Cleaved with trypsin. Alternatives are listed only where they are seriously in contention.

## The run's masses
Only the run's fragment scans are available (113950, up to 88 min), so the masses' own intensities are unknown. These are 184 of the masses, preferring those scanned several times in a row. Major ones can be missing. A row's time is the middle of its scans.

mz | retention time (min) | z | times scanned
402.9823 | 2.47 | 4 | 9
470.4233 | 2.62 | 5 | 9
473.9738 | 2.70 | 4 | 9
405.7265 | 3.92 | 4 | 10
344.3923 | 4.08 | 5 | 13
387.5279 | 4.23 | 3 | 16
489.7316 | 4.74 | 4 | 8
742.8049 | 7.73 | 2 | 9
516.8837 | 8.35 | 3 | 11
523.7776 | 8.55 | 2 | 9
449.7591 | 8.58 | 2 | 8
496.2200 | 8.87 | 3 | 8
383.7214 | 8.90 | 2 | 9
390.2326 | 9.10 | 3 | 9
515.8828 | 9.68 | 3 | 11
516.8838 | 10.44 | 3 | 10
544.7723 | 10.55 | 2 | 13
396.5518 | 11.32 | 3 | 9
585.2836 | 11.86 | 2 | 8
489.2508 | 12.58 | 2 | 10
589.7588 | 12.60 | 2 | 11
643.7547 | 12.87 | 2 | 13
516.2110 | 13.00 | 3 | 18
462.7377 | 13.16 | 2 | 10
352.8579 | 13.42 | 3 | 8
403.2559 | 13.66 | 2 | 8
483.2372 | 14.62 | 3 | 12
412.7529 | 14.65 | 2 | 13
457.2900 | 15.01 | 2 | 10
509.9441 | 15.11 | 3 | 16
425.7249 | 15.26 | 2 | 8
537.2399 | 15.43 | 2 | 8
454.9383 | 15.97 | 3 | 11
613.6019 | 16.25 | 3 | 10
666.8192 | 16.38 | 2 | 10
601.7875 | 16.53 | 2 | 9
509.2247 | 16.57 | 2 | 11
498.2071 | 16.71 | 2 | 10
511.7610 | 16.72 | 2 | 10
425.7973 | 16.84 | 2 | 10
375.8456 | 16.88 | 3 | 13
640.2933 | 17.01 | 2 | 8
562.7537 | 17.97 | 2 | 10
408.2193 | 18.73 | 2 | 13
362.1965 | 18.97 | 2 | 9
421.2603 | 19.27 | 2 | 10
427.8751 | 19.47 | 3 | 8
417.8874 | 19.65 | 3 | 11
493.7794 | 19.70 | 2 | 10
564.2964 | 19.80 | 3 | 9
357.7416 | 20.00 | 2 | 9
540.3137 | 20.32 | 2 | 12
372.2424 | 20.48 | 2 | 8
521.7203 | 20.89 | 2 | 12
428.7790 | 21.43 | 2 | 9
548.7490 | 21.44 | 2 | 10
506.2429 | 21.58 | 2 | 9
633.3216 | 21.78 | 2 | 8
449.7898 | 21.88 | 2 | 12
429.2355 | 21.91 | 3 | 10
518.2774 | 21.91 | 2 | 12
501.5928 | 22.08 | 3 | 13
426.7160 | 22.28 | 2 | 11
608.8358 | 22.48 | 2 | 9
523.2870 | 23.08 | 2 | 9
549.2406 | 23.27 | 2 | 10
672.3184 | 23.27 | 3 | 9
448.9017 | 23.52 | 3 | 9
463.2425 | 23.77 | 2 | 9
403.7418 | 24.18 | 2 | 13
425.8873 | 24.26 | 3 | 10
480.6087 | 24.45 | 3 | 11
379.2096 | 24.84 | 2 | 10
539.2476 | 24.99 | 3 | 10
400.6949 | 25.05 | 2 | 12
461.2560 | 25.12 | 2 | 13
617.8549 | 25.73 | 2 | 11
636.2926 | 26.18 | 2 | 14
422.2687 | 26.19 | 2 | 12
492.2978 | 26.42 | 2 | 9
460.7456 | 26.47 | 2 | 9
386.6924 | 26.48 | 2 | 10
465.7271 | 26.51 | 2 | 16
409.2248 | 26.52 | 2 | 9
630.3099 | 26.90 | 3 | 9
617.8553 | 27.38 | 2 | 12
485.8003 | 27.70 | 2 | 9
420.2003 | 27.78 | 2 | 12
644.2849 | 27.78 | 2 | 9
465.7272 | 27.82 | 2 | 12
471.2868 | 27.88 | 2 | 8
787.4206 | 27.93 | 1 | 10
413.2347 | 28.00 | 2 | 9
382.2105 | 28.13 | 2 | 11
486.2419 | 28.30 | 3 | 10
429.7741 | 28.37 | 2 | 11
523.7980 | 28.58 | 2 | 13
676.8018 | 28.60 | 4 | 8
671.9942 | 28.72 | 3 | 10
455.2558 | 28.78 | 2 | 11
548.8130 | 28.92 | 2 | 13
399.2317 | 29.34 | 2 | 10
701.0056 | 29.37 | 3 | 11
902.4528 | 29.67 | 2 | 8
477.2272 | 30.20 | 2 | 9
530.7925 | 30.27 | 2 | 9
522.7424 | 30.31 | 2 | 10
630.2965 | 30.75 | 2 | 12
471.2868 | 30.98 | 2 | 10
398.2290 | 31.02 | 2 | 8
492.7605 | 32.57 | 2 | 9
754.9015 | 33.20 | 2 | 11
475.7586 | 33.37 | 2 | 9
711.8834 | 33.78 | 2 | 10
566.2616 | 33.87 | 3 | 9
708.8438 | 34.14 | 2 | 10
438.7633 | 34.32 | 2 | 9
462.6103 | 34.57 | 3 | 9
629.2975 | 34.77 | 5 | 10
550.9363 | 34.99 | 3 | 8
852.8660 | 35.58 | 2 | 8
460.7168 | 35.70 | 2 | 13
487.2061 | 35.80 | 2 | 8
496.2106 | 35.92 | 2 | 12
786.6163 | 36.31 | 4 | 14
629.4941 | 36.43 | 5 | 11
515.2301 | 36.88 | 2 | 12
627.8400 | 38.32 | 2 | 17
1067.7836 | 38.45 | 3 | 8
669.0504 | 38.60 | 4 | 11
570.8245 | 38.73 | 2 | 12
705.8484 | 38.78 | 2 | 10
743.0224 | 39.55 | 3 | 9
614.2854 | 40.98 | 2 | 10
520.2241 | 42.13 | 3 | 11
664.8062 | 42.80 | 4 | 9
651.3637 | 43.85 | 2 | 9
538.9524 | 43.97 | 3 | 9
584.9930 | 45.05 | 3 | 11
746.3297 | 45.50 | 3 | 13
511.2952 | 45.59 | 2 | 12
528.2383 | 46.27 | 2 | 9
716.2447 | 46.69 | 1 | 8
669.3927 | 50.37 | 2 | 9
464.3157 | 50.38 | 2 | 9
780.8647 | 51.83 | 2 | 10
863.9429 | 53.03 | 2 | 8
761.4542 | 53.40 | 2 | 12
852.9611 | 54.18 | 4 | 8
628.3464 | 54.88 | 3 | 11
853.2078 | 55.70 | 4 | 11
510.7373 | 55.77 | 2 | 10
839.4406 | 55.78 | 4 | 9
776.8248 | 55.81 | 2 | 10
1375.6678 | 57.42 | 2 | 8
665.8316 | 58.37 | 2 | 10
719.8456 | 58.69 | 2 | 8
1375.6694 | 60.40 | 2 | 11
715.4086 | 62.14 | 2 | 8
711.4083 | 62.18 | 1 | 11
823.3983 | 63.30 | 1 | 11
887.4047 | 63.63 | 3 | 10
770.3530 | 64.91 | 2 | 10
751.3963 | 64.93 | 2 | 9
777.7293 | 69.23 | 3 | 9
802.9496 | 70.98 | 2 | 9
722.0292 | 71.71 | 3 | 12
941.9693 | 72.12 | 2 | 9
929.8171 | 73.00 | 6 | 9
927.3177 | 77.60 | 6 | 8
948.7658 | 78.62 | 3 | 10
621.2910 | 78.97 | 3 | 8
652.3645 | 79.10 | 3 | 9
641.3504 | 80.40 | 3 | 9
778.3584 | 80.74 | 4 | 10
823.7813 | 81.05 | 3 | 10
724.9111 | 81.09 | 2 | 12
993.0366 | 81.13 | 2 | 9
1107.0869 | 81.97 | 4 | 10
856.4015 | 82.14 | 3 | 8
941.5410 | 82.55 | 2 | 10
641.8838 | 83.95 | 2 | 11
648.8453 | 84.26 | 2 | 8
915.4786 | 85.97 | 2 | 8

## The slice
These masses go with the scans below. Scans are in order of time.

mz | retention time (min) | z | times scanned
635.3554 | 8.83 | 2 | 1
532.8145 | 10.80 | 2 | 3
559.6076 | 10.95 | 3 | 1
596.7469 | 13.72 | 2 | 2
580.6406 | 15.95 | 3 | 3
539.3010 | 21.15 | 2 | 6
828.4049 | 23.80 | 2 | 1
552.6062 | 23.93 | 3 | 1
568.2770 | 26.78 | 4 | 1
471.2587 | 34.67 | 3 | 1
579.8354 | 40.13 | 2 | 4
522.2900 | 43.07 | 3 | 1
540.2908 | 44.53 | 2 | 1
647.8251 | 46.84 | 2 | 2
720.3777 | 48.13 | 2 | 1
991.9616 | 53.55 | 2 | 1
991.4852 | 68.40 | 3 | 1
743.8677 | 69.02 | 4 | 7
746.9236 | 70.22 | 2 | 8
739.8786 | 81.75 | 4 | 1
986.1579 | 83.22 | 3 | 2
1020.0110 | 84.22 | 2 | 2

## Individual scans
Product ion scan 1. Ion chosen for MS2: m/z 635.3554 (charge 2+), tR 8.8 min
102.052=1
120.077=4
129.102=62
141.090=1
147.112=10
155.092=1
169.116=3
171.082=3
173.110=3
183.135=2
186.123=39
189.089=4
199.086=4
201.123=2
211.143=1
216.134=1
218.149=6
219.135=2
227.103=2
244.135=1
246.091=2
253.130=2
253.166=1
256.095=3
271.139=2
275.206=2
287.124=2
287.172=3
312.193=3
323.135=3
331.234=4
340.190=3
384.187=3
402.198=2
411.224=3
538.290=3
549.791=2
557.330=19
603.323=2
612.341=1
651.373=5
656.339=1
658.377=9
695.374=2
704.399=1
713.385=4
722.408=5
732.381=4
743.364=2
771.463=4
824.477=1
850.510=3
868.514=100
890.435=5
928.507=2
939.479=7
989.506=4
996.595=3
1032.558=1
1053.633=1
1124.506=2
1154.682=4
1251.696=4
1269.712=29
Candidate: DTGKPITPELAK
Reliability: firm
Next best: none
Labelled peaks:
- 868.514: y8
- 129.102: y1-H2O
- 186.123: int(GK)
- 1269.712: precursor
- 557.330: y5
- 147.112: y1
- 658.377: y6
- 939.479: b9
- 218.149: y2
- 651.373: int(PITPEL)
- 189.089: a2
- 771.463: y7
- 331.234: y3
- 713.385: b7
- 1154.682: y11
- 256.095: b3-H2O
- 538.290: int(PITPE)
- 411.224: int(PELA)
- 312.193: int(PIT)
- 850.510: y8-H2O
- 384.187: b4-H2O
- 287.172: int(TGK)
- 695.374: b7-H2O
- 201.123: y2-NH3
- 402.198: b4
- 227.103: int(PE)
- 612.341: b6
- 1053.633: y10
- 211.143: int(PI)

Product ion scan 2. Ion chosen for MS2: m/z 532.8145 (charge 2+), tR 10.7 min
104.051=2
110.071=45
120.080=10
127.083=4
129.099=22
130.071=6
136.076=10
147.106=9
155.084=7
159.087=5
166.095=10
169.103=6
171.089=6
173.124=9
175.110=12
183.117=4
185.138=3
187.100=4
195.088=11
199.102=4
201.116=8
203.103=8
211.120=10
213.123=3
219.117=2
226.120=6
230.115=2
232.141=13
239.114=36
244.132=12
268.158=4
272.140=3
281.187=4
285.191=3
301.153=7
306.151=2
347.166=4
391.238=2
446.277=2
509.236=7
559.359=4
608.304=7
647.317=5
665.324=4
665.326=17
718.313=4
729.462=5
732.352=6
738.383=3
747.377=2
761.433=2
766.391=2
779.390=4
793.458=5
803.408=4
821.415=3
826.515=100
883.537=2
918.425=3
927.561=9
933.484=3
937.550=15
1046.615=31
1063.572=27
Candidate: HTPAVIALSR
Reliability: firm
Next best: none
Labelled peaks:
- 826.515: y8
- 110.071: imm. H
- 239.114: b2
- 211.120: a2
- 927.561: y9
- 729.462: y7
- 559.359: y5
- 446.277: y4

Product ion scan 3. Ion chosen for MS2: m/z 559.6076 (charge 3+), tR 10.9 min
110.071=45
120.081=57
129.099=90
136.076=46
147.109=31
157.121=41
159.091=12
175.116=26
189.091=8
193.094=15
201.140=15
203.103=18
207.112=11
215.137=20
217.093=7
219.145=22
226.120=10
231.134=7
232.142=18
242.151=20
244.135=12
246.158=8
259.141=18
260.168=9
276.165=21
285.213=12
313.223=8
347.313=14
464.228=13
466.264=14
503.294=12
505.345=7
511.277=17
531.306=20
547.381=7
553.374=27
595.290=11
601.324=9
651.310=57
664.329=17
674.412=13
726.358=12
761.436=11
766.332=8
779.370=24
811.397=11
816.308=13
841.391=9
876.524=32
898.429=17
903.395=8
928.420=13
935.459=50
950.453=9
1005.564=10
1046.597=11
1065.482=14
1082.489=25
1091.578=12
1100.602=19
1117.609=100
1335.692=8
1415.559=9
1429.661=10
Candidate: FVNHLHSDYVTGMR with an M+1 precursor
Reliability: good
Next best: none
Labelled peaks:
- 120.081: imm. F
- 136.076: imm. Y
- 110.071: imm. H
- 175.116: y1
- 219.145: a2
- 1065.482: y9
- 928.420: y8
- 464.228: y4
- 726.358: y6
- 1429.661: y12
- 841.391: y7
- 950.453: b8

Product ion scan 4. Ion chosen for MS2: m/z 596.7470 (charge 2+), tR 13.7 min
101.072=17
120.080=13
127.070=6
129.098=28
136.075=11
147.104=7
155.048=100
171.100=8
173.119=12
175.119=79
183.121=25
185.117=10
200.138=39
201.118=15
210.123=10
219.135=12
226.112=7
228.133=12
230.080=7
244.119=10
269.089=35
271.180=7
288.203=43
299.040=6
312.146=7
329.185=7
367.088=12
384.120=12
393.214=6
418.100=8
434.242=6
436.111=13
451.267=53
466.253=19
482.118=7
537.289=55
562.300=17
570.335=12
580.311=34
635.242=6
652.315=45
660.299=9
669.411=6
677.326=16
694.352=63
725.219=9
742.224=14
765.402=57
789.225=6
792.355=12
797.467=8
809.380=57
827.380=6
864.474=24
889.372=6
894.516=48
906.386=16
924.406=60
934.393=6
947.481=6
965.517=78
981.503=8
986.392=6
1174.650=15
Candidate: GN[Ammonia-loss]NDDNEYLR
Reliability: fair
Next best: GNN[Ammonia-loss]DDNEYLR (speculative)
Labelled peaks, assuming the first:
- 175.119: y1
- 694.352: y5
- 924.406: y7
- 809.380: y6
- 451.267: y3
- 288.203: y2
- 269.089: b3
- 580.311: y4
- 562.300: y4-H2O
- 677.326: y5-NH3
- 742.224: b7
- 384.120: b4
- 792.355: y6-NH3
- 367.088: b4-NH3
- 136.075: imm. Y
- 482.118: b5-NH3
- 271.180: y2-NH3
- 434.242: y3-NH3

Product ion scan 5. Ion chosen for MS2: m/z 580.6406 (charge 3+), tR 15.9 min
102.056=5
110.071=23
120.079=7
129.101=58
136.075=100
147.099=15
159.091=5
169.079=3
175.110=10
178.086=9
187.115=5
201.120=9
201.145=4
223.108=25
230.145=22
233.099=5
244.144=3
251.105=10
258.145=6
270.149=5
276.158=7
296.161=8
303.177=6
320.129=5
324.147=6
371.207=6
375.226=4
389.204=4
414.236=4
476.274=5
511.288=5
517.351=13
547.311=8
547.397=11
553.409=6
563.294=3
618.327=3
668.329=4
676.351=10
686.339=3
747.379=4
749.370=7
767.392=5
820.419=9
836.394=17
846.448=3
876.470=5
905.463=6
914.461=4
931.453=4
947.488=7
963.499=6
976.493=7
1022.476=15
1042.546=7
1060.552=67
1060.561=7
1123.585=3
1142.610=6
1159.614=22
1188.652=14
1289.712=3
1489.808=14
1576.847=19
Candidate: YSSLTKPSSLEATVEK
Reliability: firm
Next best: none
Labelled peaks:
- 136.075: imm. Y
- 1060.552: y10
- 223.108: a2
- 1576.847: y15
- 1489.808: y14
- 1188.652: y11
- 251.105: b2
- 676.351: y6
- 547.311: y5
- 276.158: y2
- 1042.546: y10-H2O
- 258.145: y2-H2O
- 963.499: y9
- 476.274: y4
- 102.056: imm. E
- 320.129: b3-H2O
- 876.470: y8
- 414.236: int(TKPS)
- 389.204: b7++
- 375.226: y3
- 1289.712: y12
- 846.448: b8-H2O

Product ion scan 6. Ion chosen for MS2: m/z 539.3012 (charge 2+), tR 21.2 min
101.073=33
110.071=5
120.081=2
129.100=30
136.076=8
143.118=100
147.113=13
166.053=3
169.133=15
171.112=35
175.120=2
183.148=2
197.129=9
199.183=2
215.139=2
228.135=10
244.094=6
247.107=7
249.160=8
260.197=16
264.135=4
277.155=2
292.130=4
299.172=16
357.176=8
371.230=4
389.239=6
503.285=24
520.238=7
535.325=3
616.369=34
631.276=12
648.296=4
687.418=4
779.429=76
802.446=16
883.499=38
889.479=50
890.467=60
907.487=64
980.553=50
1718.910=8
Candidate: AVQYLNEIK
Reliability: firm
Next best: none
Labelled peaks:
- 143.118: a2
- 779.429: y6
- 907.487: y7
- 890.467: y7-NH3
- 889.479: y7-H2O
- 171.112: b2
- 616.369: y5
- 503.285: y4
- 260.197: y2
- 299.172: b3
- 147.113: y1
- 228.135: int(VQ)
- 357.176: int(LNE)
- 136.076: imm. Y
- 249.160: int(YL-CO)
- 520.238: int(YLNE)
- 389.239: y3
- 244.094: int(NE)
- 264.135: int(QY-CO)
- 371.230: y3-H2O
- 292.130: int(QY)
- 277.155: int(YL)

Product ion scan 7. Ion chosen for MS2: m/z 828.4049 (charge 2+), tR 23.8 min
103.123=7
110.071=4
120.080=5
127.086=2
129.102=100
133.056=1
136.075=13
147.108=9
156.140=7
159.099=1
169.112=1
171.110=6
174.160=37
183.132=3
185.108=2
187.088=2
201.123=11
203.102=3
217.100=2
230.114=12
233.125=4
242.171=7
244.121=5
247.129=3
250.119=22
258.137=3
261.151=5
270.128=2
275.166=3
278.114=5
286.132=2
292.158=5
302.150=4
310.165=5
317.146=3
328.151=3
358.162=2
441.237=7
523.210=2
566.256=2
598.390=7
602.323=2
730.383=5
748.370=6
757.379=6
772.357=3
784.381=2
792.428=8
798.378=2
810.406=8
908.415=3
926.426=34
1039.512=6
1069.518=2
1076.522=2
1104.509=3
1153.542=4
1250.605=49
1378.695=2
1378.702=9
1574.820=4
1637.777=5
Candidate: NYKPNLPGGFEEYK
Reliability: good
Next best: none
Labelled peaks:
- 129.102: y1-H2O
- 1250.605: y11
- 926.426: y8
- 250.119: a2
- 136.075: imm. Y
- 1378.702: y12
- 1039.512: y9
- 278.114: b2
- 730.383: b6
- 120.080: imm. F
- 772.357: y6
- 908.415: y8-H2O

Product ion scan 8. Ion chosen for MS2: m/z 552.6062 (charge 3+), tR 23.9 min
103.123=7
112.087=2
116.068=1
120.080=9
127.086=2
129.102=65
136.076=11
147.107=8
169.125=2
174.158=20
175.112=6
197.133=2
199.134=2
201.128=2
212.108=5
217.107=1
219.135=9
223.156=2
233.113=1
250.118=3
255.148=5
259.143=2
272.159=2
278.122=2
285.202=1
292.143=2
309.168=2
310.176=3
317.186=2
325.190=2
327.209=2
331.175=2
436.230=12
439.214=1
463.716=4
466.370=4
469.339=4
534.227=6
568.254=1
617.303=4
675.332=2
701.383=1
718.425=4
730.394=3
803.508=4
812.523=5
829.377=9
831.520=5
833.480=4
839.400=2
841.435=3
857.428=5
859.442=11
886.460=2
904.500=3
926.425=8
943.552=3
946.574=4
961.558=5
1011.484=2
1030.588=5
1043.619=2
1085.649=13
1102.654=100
Candidate: NYKPNLPGGFEEYK
Reliability: good
Next best: none
Labelled peaks:
- 129.102: y1-H2O
- 136.076: imm. Y
- 829.377: y7
- 120.080: imm. F
- 926.425: y8
- 617.303: b5
- 463.716: y8++
- 730.394: b6
- 310.176: y2
- 250.118: a2
- 439.214: y3
- 568.254: y4

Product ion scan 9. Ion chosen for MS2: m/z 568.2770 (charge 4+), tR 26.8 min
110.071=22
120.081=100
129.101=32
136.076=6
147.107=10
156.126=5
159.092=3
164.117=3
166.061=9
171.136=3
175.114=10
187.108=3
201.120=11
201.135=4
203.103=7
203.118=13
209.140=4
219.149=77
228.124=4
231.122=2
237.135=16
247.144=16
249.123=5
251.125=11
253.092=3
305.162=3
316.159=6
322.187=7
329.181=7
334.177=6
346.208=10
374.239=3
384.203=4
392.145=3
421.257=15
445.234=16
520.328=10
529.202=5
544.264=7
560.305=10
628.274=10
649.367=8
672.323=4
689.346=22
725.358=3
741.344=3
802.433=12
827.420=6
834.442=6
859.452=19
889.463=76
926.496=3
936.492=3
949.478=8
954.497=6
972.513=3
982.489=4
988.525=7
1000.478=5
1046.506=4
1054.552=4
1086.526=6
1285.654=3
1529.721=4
Candidate: VHFEDLDEAKHDGQEVVFR
Reliability: firm
Next best: none
Labelled peaks:
- 120.081: imm. F
- 110.071: imm. H
- 237.135: b2
- 421.257: y3
- 520.328: y4
- 628.274: b5
- 649.367: y5
- 949.478: y8
- 322.187: y2
- 329.181: int(EAK)
- 834.442: y7
- 1086.526: y9
- 529.202: int(HFED)
- 1529.721: y13
- 384.203: b3
- 209.140: a2
- 1285.654: y11
- 392.145: int(FED)
- 305.162: y2-NH3
- 741.344: b6
Looks chimeric with: FVSLEDVQAK/2 at m/z 568.30, with b2 247.144, b3 334.177, y3 346.208, y5 560.305, y6 689.346, y7 802.433, y8 889.463, y9 988.525

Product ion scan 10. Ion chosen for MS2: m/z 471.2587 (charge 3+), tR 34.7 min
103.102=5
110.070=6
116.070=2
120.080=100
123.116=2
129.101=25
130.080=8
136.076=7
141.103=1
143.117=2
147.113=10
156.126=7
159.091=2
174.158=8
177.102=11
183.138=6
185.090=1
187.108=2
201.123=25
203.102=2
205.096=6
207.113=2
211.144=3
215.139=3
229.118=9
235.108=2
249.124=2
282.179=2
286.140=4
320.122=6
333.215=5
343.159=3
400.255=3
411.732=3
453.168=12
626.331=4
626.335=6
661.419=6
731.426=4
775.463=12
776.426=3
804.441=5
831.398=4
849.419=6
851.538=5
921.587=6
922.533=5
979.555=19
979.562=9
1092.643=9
Candidate: FGDLGFNSLKSVK
Reliability: firm
Next best: none
Labelled peaks:
- 120.080: imm. F
- 201.123: int(SL)
- 129.101: y1-H2O
- 979.555: y9
- 775.463: y7
- 177.102: a2
- 147.113: y1
- 1092.643: y10
- 229.118: int(DL)
- 320.122: b3
- 205.096: b2
- 661.419: y6
- 922.533: y8
- 333.215: y3
- 286.140: int(GDL)
- 343.159: int(GDLG)
- 187.108: int(SV)

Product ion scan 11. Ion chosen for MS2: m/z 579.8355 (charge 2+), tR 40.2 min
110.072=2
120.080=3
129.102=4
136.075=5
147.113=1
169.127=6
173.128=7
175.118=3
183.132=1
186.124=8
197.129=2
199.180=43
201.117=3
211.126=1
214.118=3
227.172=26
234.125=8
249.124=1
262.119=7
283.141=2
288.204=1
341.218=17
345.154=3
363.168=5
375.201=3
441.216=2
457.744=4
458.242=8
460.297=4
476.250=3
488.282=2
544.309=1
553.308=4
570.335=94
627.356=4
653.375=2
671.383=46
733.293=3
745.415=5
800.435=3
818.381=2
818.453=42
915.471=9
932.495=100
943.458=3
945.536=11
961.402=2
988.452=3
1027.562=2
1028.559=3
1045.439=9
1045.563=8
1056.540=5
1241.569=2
Candidate: ILNFTPGQLR
Reliability: firm
Next best: none
Labelled peaks:
- 932.495: y8
- 570.335: y5
- 671.383: y6
- 199.180: a2
- 818.453: y7
- 227.172: b2
- 341.218: b3
- 915.471: y8-NH3
- 458.242: y8-NH3++
- 234.125: int(NF-CO)
- 1045.563: y9
- 262.119: int(NF)
- 363.168: int(NFT)
- 553.308: y5-NH3
- 457.744: y8-H2O++
- 345.154: int(NFT-H2O)
- 1028.559: y9-NH3
- 800.435: y7-H2O
- 375.201: int(LNF)
- 175.118: y1
- 120.080: imm. F
- 476.250: int(LNFT)
- 488.282: b4
- 653.375: y6-H2O
- 1027.562: y9-H2O
- 283.141: int(PGQ)
- 288.204: y2
- 249.124: int(FT)

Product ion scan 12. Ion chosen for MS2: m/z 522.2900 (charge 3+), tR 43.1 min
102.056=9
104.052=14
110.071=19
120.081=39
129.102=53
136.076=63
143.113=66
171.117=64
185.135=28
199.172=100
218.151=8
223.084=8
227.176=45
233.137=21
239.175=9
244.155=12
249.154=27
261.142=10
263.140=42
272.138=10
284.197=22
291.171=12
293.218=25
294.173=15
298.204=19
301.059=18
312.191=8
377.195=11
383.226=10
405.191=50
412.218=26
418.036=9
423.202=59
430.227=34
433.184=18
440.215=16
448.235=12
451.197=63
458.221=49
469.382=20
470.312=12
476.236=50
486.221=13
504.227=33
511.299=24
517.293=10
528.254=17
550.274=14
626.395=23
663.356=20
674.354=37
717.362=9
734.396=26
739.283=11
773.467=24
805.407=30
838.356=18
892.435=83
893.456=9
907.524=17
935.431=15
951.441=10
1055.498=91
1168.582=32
Candidate: VAIIIYSMYGHVAK
Reliability: firm
Next best: none
Labelled peaks:
- 1055.498: y9
- 892.435: y8
- 136.076: imm. Y
- 129.102: y1-H2O
- 674.354: y6
- 1168.582: y10
- 805.407: y7
- 511.299: y5
- 284.197: b3
- 110.071: imm. H
- 528.254: y9++
- 104.052: imm. M
- 218.151: y2

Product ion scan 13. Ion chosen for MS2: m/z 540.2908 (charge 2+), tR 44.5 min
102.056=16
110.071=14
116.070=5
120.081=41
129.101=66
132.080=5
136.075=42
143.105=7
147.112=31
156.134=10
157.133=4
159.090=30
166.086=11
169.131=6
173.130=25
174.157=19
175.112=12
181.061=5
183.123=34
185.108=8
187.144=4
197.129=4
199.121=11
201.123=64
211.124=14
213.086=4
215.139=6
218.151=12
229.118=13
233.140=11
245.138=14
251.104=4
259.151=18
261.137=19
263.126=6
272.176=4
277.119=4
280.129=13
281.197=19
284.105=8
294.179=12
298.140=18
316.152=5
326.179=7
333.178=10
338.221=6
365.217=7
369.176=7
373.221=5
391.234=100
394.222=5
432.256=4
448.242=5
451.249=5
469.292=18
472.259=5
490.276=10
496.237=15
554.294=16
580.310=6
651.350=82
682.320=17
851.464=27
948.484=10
Candidate: EVSIPYPFK
Reliability: firm
Next best: none
Labelled peaks:
- 391.234: y3
- 651.350: y5
- 129.101: y1-H2O
- 201.123: a2
- 136.075: imm. Y
- 120.081: imm. F
- 147.112: y1
- 851.464: y7
- 298.140: b3-H2O
- 554.294: y4
- 102.056: a1
- 229.118: b2
- 294.179: y2
- 326.179: y5++
- 316.152: b3
- 373.221: y3-H2O

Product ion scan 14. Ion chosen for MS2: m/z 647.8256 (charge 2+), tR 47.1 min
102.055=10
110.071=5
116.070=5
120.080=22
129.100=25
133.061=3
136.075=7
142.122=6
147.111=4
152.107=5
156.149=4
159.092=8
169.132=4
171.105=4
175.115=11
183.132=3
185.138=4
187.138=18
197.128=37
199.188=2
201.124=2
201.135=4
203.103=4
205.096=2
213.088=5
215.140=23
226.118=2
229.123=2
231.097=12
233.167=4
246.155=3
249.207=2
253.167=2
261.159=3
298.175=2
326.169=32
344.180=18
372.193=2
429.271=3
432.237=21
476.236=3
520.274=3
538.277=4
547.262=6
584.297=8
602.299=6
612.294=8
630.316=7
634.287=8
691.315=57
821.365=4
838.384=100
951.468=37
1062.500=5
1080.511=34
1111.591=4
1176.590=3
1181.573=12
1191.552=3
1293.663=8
Candidate: LTEIFGSDWAR
Reliability: firm
Next best: none
Labelled peaks:
- 838.384: y7
- 691.315: y6
- 951.468: y8
- 197.128: b2-H2O
- 1080.511: y9
- 326.169: b3-H2O
- 215.140: b2
- 120.080: imm. F
- 432.237: y3
- 344.180: b3
- 231.097: int(TE)
- 1181.573: y10
- 102.055: imm. E
- 634.287: y5
- 159.092: imm. W
- 547.262: y4
- 1062.500: y9-H2O
- 213.088: int(TE-H2O)
- 821.365: y7-NH3
- 203.103: int(TE-CO)
- 476.236: y8++
- 261.159: int(IF)
- 246.155: y2
- 205.096: int(FG)

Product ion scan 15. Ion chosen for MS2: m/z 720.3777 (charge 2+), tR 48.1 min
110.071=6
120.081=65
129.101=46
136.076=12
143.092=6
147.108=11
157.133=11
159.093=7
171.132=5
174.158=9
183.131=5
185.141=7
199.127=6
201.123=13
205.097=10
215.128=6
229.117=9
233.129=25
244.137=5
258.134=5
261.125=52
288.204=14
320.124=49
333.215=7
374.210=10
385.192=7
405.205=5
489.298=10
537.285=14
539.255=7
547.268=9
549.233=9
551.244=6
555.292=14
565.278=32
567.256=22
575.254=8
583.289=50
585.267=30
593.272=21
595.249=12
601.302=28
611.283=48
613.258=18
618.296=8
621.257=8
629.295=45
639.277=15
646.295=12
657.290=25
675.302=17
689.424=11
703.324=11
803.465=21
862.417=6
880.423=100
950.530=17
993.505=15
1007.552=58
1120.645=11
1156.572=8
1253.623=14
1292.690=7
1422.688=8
Relative to scan 10, the neutral mass is about 27.99 Da heavier. Recurring here: that scan's b2, b3 and y3. Moved by the same mass: that scan's y7 to 803.465, y8 to 950.530, y9 to 1007.552, y10 to 1120.645.
Candidate: FGDLGFNSLK[Formyl]SVK
Reliability: good
Next best: none
Labelled peaks:
- 120.081: imm. F
- 1007.552: y9
- 320.124: b3
- 803.465: y7
- 950.530: y8
- 689.424: y6
- 1120.645: y10
- 205.097: b2
- 489.298: y4
- 1292.690: y12
- 333.215: y3

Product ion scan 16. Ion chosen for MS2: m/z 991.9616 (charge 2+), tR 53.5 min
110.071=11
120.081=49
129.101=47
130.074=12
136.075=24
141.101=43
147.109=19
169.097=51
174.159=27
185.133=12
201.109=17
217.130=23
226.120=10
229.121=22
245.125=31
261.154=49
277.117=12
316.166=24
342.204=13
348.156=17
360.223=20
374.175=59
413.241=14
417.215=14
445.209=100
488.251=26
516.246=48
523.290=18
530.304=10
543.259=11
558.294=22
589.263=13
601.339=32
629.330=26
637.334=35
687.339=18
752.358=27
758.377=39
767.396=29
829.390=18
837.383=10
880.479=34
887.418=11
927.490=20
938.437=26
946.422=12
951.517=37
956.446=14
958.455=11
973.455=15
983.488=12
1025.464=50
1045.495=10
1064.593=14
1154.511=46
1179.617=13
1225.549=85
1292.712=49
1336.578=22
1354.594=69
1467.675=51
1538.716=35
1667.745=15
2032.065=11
Candidate: APFEALEAESWDNYVNK
Reliability: firm
Next best: none
Labelled peaks:
- 445.209: b4
- 1225.549: y10
- 1354.594: y11
- 169.097: b2
- 1467.675: y12
- 1025.464: y8
- 120.081: imm. F
- 261.154: y2
- 516.246: b5
- 129.101: y1-H2O
- 1154.511: y9
- 141.101: a2
- 758.377: b7
- 637.334: y5
- 1538.716: y13
- 601.339: a6
- 752.358: y6
- 938.437: y7
- 629.330: b6
- 488.251: a5
- 316.166: b3
- 136.075: imm. Y
- 1336.578: y11-H2O
- 558.294: int(PFEAL)
- 360.223: y3
- 687.339: int(PFEALE)
- 523.290: y4
- 348.156: int(FEA)
- 1667.745: y14
- 417.215: a4
- 956.446: y16++
- 277.117: int(FE)
- 958.455: b9

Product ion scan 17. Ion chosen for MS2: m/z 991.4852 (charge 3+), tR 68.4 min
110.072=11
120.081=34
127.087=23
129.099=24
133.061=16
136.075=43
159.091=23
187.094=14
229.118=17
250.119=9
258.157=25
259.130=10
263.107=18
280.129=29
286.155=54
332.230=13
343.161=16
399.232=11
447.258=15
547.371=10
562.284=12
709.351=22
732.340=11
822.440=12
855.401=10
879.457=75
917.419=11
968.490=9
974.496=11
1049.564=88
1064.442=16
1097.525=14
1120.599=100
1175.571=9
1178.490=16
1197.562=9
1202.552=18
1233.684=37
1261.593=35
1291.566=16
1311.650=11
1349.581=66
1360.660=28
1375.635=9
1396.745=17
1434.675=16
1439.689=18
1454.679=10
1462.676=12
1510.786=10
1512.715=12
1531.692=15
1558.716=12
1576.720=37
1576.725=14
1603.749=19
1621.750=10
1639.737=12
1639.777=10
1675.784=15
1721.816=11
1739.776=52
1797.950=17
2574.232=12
Candidate: VWLSFTHDTDM[Oxidation]INYLAGIGLFDN[Deamidated]GKK
Reliability: good
Next best: none
Labelled peaks:
- 1120.599: y11
- 1049.564: y10
- 879.457: y8
- 1349.581: b11
- 286.155: b2
- 1739.776: b14
- 136.075: imm. Y
- 1576.720: b13
- 1233.684: y12
- 120.081: imm. F
- 258.157: a2
- 159.091: imm. W
- 709.351: y6
- 1202.552: b10
- 1396.745: y13
- 1434.675: a12
- 1675.784: b14-CH4SO
- 447.258: y4
- 332.230: y3
- 562.284: y5
- 1512.715: b13-CH4SO
- 1462.676: b12
- 2574.232: y23
- 822.440: y7
- 1558.716: b13-H2O
- 110.072: imm. H
- 1510.786: y14
- 1197.562: b21-NH3++

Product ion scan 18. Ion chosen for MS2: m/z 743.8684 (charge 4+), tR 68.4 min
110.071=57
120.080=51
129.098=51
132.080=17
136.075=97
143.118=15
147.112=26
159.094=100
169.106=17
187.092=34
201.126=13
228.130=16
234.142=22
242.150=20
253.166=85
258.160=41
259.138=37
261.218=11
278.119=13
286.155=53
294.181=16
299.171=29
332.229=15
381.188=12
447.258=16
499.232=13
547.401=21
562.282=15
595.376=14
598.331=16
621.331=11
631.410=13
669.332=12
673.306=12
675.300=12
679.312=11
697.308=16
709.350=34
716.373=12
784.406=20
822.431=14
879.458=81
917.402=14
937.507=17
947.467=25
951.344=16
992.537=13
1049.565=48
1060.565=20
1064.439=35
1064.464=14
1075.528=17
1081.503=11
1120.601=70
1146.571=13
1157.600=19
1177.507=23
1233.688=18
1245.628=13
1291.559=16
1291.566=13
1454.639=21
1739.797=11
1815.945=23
The same neutral mass as scan 17, at another charge and at about the same time. Shared peaks include scan 17's y4, y5, y6, y7, y8, y10, y11 and y12.
Candidate: VWLSFTHDTDM[Oxidation]INYLAGIGLFDN[Deamidated]GKK
Reliability: good
Next best: none
Labelled peaks:
- 159.094: imm. W
- 136.075: imm. Y
- 879.458: y8
- 1120.601: y11
- 110.071: imm. H
- 286.155: b2
- 120.080: imm. F
- 1049.565: y10
- 258.160: a2
- 709.350: y6
- 299.171: int(AGIG)
- 147.112: y1
- 242.150: int(LAG)
- 1233.688: y12
- 447.258: y4
- 562.282: y5
- 332.229: y3
- 822.431: y7
- 992.537: y9
- 716.373: b6-H2O
- 675.300: b11++
- 1739.797: b14

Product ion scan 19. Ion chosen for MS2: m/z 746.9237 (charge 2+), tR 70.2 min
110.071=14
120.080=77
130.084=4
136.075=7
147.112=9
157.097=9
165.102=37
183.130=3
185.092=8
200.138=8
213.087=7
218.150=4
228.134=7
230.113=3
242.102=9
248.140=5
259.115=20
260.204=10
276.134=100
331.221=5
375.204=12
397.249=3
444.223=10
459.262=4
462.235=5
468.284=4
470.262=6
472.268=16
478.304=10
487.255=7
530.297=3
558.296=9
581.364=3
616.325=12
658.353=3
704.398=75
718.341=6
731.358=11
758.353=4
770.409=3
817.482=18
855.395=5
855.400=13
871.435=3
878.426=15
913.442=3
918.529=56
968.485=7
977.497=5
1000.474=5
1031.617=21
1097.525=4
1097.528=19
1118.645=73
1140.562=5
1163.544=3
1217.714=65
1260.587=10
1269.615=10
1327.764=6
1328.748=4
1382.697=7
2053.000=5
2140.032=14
Candidate: FQVSITLPEFLAK
Reliability: firm
Next best: none
Labelled peaks:
- 276.134: b2
- 120.080: imm. F
- 704.398: y6
- 1118.645: y10
- 1217.714: y11
- 918.529: y8
- 1031.617: y9
- 817.482: y7
- 375.204: b3
- 444.223: b4-H2O
- 478.304: y4
- 147.112: y1
- 558.296: b5-NH3
- 200.138: y2-H2O
- 487.255: int(LPEF)
- 228.134: int(QV)
- 1327.764: y12-H2O
- 462.235: b4
- 248.140: a2
- 218.150: y2
- 130.084: y1-NH3
- 658.353: b6-H2O

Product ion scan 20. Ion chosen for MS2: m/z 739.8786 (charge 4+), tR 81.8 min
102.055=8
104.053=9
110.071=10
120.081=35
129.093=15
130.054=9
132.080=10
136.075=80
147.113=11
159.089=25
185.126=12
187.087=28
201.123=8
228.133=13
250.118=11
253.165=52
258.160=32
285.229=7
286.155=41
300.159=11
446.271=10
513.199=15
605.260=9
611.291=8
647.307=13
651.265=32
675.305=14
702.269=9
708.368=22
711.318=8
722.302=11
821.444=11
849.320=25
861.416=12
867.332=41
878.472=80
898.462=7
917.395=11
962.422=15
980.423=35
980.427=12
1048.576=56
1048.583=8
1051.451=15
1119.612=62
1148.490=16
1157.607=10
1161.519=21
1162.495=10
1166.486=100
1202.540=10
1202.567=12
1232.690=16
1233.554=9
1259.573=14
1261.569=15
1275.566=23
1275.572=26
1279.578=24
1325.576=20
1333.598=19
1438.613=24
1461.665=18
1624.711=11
Candidate: VWLSFTHDTDMINYLAGIGLFDNGKK with an M+1 precursor
Reliability: good
Next best: none
Labelled peaks:
- 878.472: y8
- 136.075: imm. Y
- 1119.612: y11
- 1048.576: y10
- 286.155: b2
- 120.081: imm. F
- 258.160: a2
- 708.368: y6
- 1333.598: b11
- 1232.690: y12
- 228.133: int(GIG)
- 147.113: y1
- 821.444: y7
- 446.271: y4
- 1202.540: b10
- 110.071: imm. H
- 104.053: imm. M

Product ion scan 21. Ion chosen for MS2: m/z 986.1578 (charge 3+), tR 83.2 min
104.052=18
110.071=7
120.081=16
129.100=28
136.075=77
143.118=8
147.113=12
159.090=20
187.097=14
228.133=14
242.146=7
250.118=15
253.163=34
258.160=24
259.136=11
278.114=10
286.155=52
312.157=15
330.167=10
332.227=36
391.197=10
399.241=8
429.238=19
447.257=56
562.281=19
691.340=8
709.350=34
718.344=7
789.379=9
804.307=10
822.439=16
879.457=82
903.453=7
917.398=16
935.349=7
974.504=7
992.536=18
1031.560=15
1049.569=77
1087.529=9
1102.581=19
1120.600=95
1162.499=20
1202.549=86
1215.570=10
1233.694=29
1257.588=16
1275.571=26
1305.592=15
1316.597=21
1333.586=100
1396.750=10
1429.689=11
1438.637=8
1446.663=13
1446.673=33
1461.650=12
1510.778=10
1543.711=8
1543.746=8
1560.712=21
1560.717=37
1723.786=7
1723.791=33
Relative to scan 17, this peptide measures about 15.98 Da lighter. Recurring here: that scan's y6, y7, y8, y10, y11, y12, y13 and y14. Moved by the same mass: scan 17's b11 to 1333.586, b12 to 1446.673, b13 to 1560.717, b14 to 1723.786.
Candidate: VWLSFTHDTDMINYLAGIGLFDN[Deamidated]GKK
Reliability: good
Next best: none
Labelled peaks:
- 1333.586: b11
- 1120.600: y11
- 1202.549: b10
- 879.457: y8
- 136.075: imm. Y
- 1049.569: y10
- 447.257: y4
- 286.155: b2
- 1560.717: b13
- 332.227: y3
- 709.350: y6
- 1446.673: b12
- 1233.694: y12
- 258.160: a2
- 159.090: imm. W
- 562.281: y5
- 1102.581: y11-H2O
- 992.536: y9
- 104.052: imm. M
- 822.439: y7
- 120.081: imm. F
- 1305.592: a11
- 250.118: int(NY-CO)
- 1031.560: y10-H2O
- 228.133: int(IN)
- 147.113: y1
- 1396.750: y13
- 278.114: int(NY)
- 1510.778: y14
- 391.197: int(INY)
- 1087.529: b9
- 691.340: y6-H2O
- 399.241: b3
- 1543.711: b13-NH3
- 1723.786: b14
- 110.071: imm. H

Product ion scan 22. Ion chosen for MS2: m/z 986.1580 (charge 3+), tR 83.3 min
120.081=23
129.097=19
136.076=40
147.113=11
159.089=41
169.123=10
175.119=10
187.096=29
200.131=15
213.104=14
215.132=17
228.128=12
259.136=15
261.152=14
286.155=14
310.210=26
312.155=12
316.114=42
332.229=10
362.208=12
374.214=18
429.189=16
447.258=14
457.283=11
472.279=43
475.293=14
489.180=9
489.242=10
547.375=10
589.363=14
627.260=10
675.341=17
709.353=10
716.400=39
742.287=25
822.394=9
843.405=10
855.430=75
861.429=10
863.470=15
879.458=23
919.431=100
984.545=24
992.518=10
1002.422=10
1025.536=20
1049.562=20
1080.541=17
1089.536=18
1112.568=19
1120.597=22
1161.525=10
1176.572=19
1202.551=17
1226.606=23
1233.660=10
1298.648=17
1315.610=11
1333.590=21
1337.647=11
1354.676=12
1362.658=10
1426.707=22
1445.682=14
The same precursor as scan 21 and at about the same time. Recurring here: scan 21's b11, y1, y3, y4, y6, y8, y10 and y11.
Candidate: VWLSFTHDTDMINYLAGIGLFDN[Deamidated]GKK
Reliability: good
Next best: none
Labelled peaks:
- 159.089: imm. W
- 136.076: imm. Y
- 879.458: y8
- 120.081: imm. F
- 1120.597: y11
- 1333.590: b11
- 1049.562: y10
- 1202.551: b10
- 286.155: b2
- 447.258: y4
- 147.113: y1
- 709.353: y6
- 332.229: y3

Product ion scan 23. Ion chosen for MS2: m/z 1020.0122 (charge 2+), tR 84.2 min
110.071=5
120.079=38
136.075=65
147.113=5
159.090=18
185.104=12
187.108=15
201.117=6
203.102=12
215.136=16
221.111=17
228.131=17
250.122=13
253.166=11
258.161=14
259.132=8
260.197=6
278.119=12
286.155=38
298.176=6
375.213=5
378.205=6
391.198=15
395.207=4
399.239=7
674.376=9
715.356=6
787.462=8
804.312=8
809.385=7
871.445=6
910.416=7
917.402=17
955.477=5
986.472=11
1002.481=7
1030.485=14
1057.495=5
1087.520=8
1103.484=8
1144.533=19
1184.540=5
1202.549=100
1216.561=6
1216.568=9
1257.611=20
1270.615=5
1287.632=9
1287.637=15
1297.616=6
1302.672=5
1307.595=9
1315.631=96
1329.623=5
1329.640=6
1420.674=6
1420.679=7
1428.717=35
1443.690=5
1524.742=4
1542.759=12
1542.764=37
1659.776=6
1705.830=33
Candidate: VWLSFTHDTDILNYLTT
Reliability: firm
Next best: none
Labelled peaks:
- 1202.549: b10
- 1315.631: b11
- 136.075: imm. Y
- 286.155: b2
- 120.079: imm. F
- 1428.717: b12
- 1705.830: b14
- 159.090: imm. W
- 221.111: y2
- 1287.637: a11
- 391.198: int(LNY)
- 258.161: a2
- 1542.759: b13
- 203.102: y2-H2O
- 986.472: b8
- 1287.632: y11-H2O
- 1087.520: b9
- 399.239: b3
- 871.445: b7
- 1297.616: b11-H2O
- 378.205: int(YLT)
- 1184.540: b10-H2O
- 110.071: imm. H
- 1524.742: b13-H2O

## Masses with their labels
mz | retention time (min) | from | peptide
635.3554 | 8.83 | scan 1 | DTGKPITPELAK
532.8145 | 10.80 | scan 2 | HTPAVIALSR
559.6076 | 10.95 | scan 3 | FVNHLHSDYVTGMR with an M+1 precursor
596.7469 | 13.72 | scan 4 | GN[Ammonia-loss]NDDNEYLR (uncertain)
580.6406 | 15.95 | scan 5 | YSSLTKPSSLEATVEK
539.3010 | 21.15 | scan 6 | AVQYLNEIK
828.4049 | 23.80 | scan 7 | NYKPNLPGGFEEYK
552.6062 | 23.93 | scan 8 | NYKPNLPGGFEEYK
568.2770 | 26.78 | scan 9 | VHFEDLDEAKHDGQEVVFR
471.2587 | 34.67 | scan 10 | FGDLGFNSLKSVK
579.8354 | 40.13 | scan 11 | ILNFTPGQLR
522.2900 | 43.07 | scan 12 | VAIIIYSMYGHVAK
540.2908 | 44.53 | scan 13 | EVSIPYPFK
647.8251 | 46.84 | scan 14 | LTEIFGSDWAR
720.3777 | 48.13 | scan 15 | FGDLGFNSLK[Formyl]SVK
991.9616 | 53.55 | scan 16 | APFEALEAESWDNYVNK
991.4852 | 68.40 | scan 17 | VWLSFTHDTDM[Oxidation]INYLAGIGLFDN[Deamidated]GKK
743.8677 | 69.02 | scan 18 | VWLSFTHDTDM[Oxidation]INYLAGIGLFDN[Deamidated]GKK
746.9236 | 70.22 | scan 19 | FQVSITLPEFLAK
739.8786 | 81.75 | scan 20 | VWLSFTHDTDMINYLAGIGLFDNGKK with an M+1 precursor
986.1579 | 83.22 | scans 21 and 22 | VWLSFTHDTDMINYLAGIGLFDN[Deamidated]GKK
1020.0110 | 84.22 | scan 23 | VWLSFTHDTDILNYLTT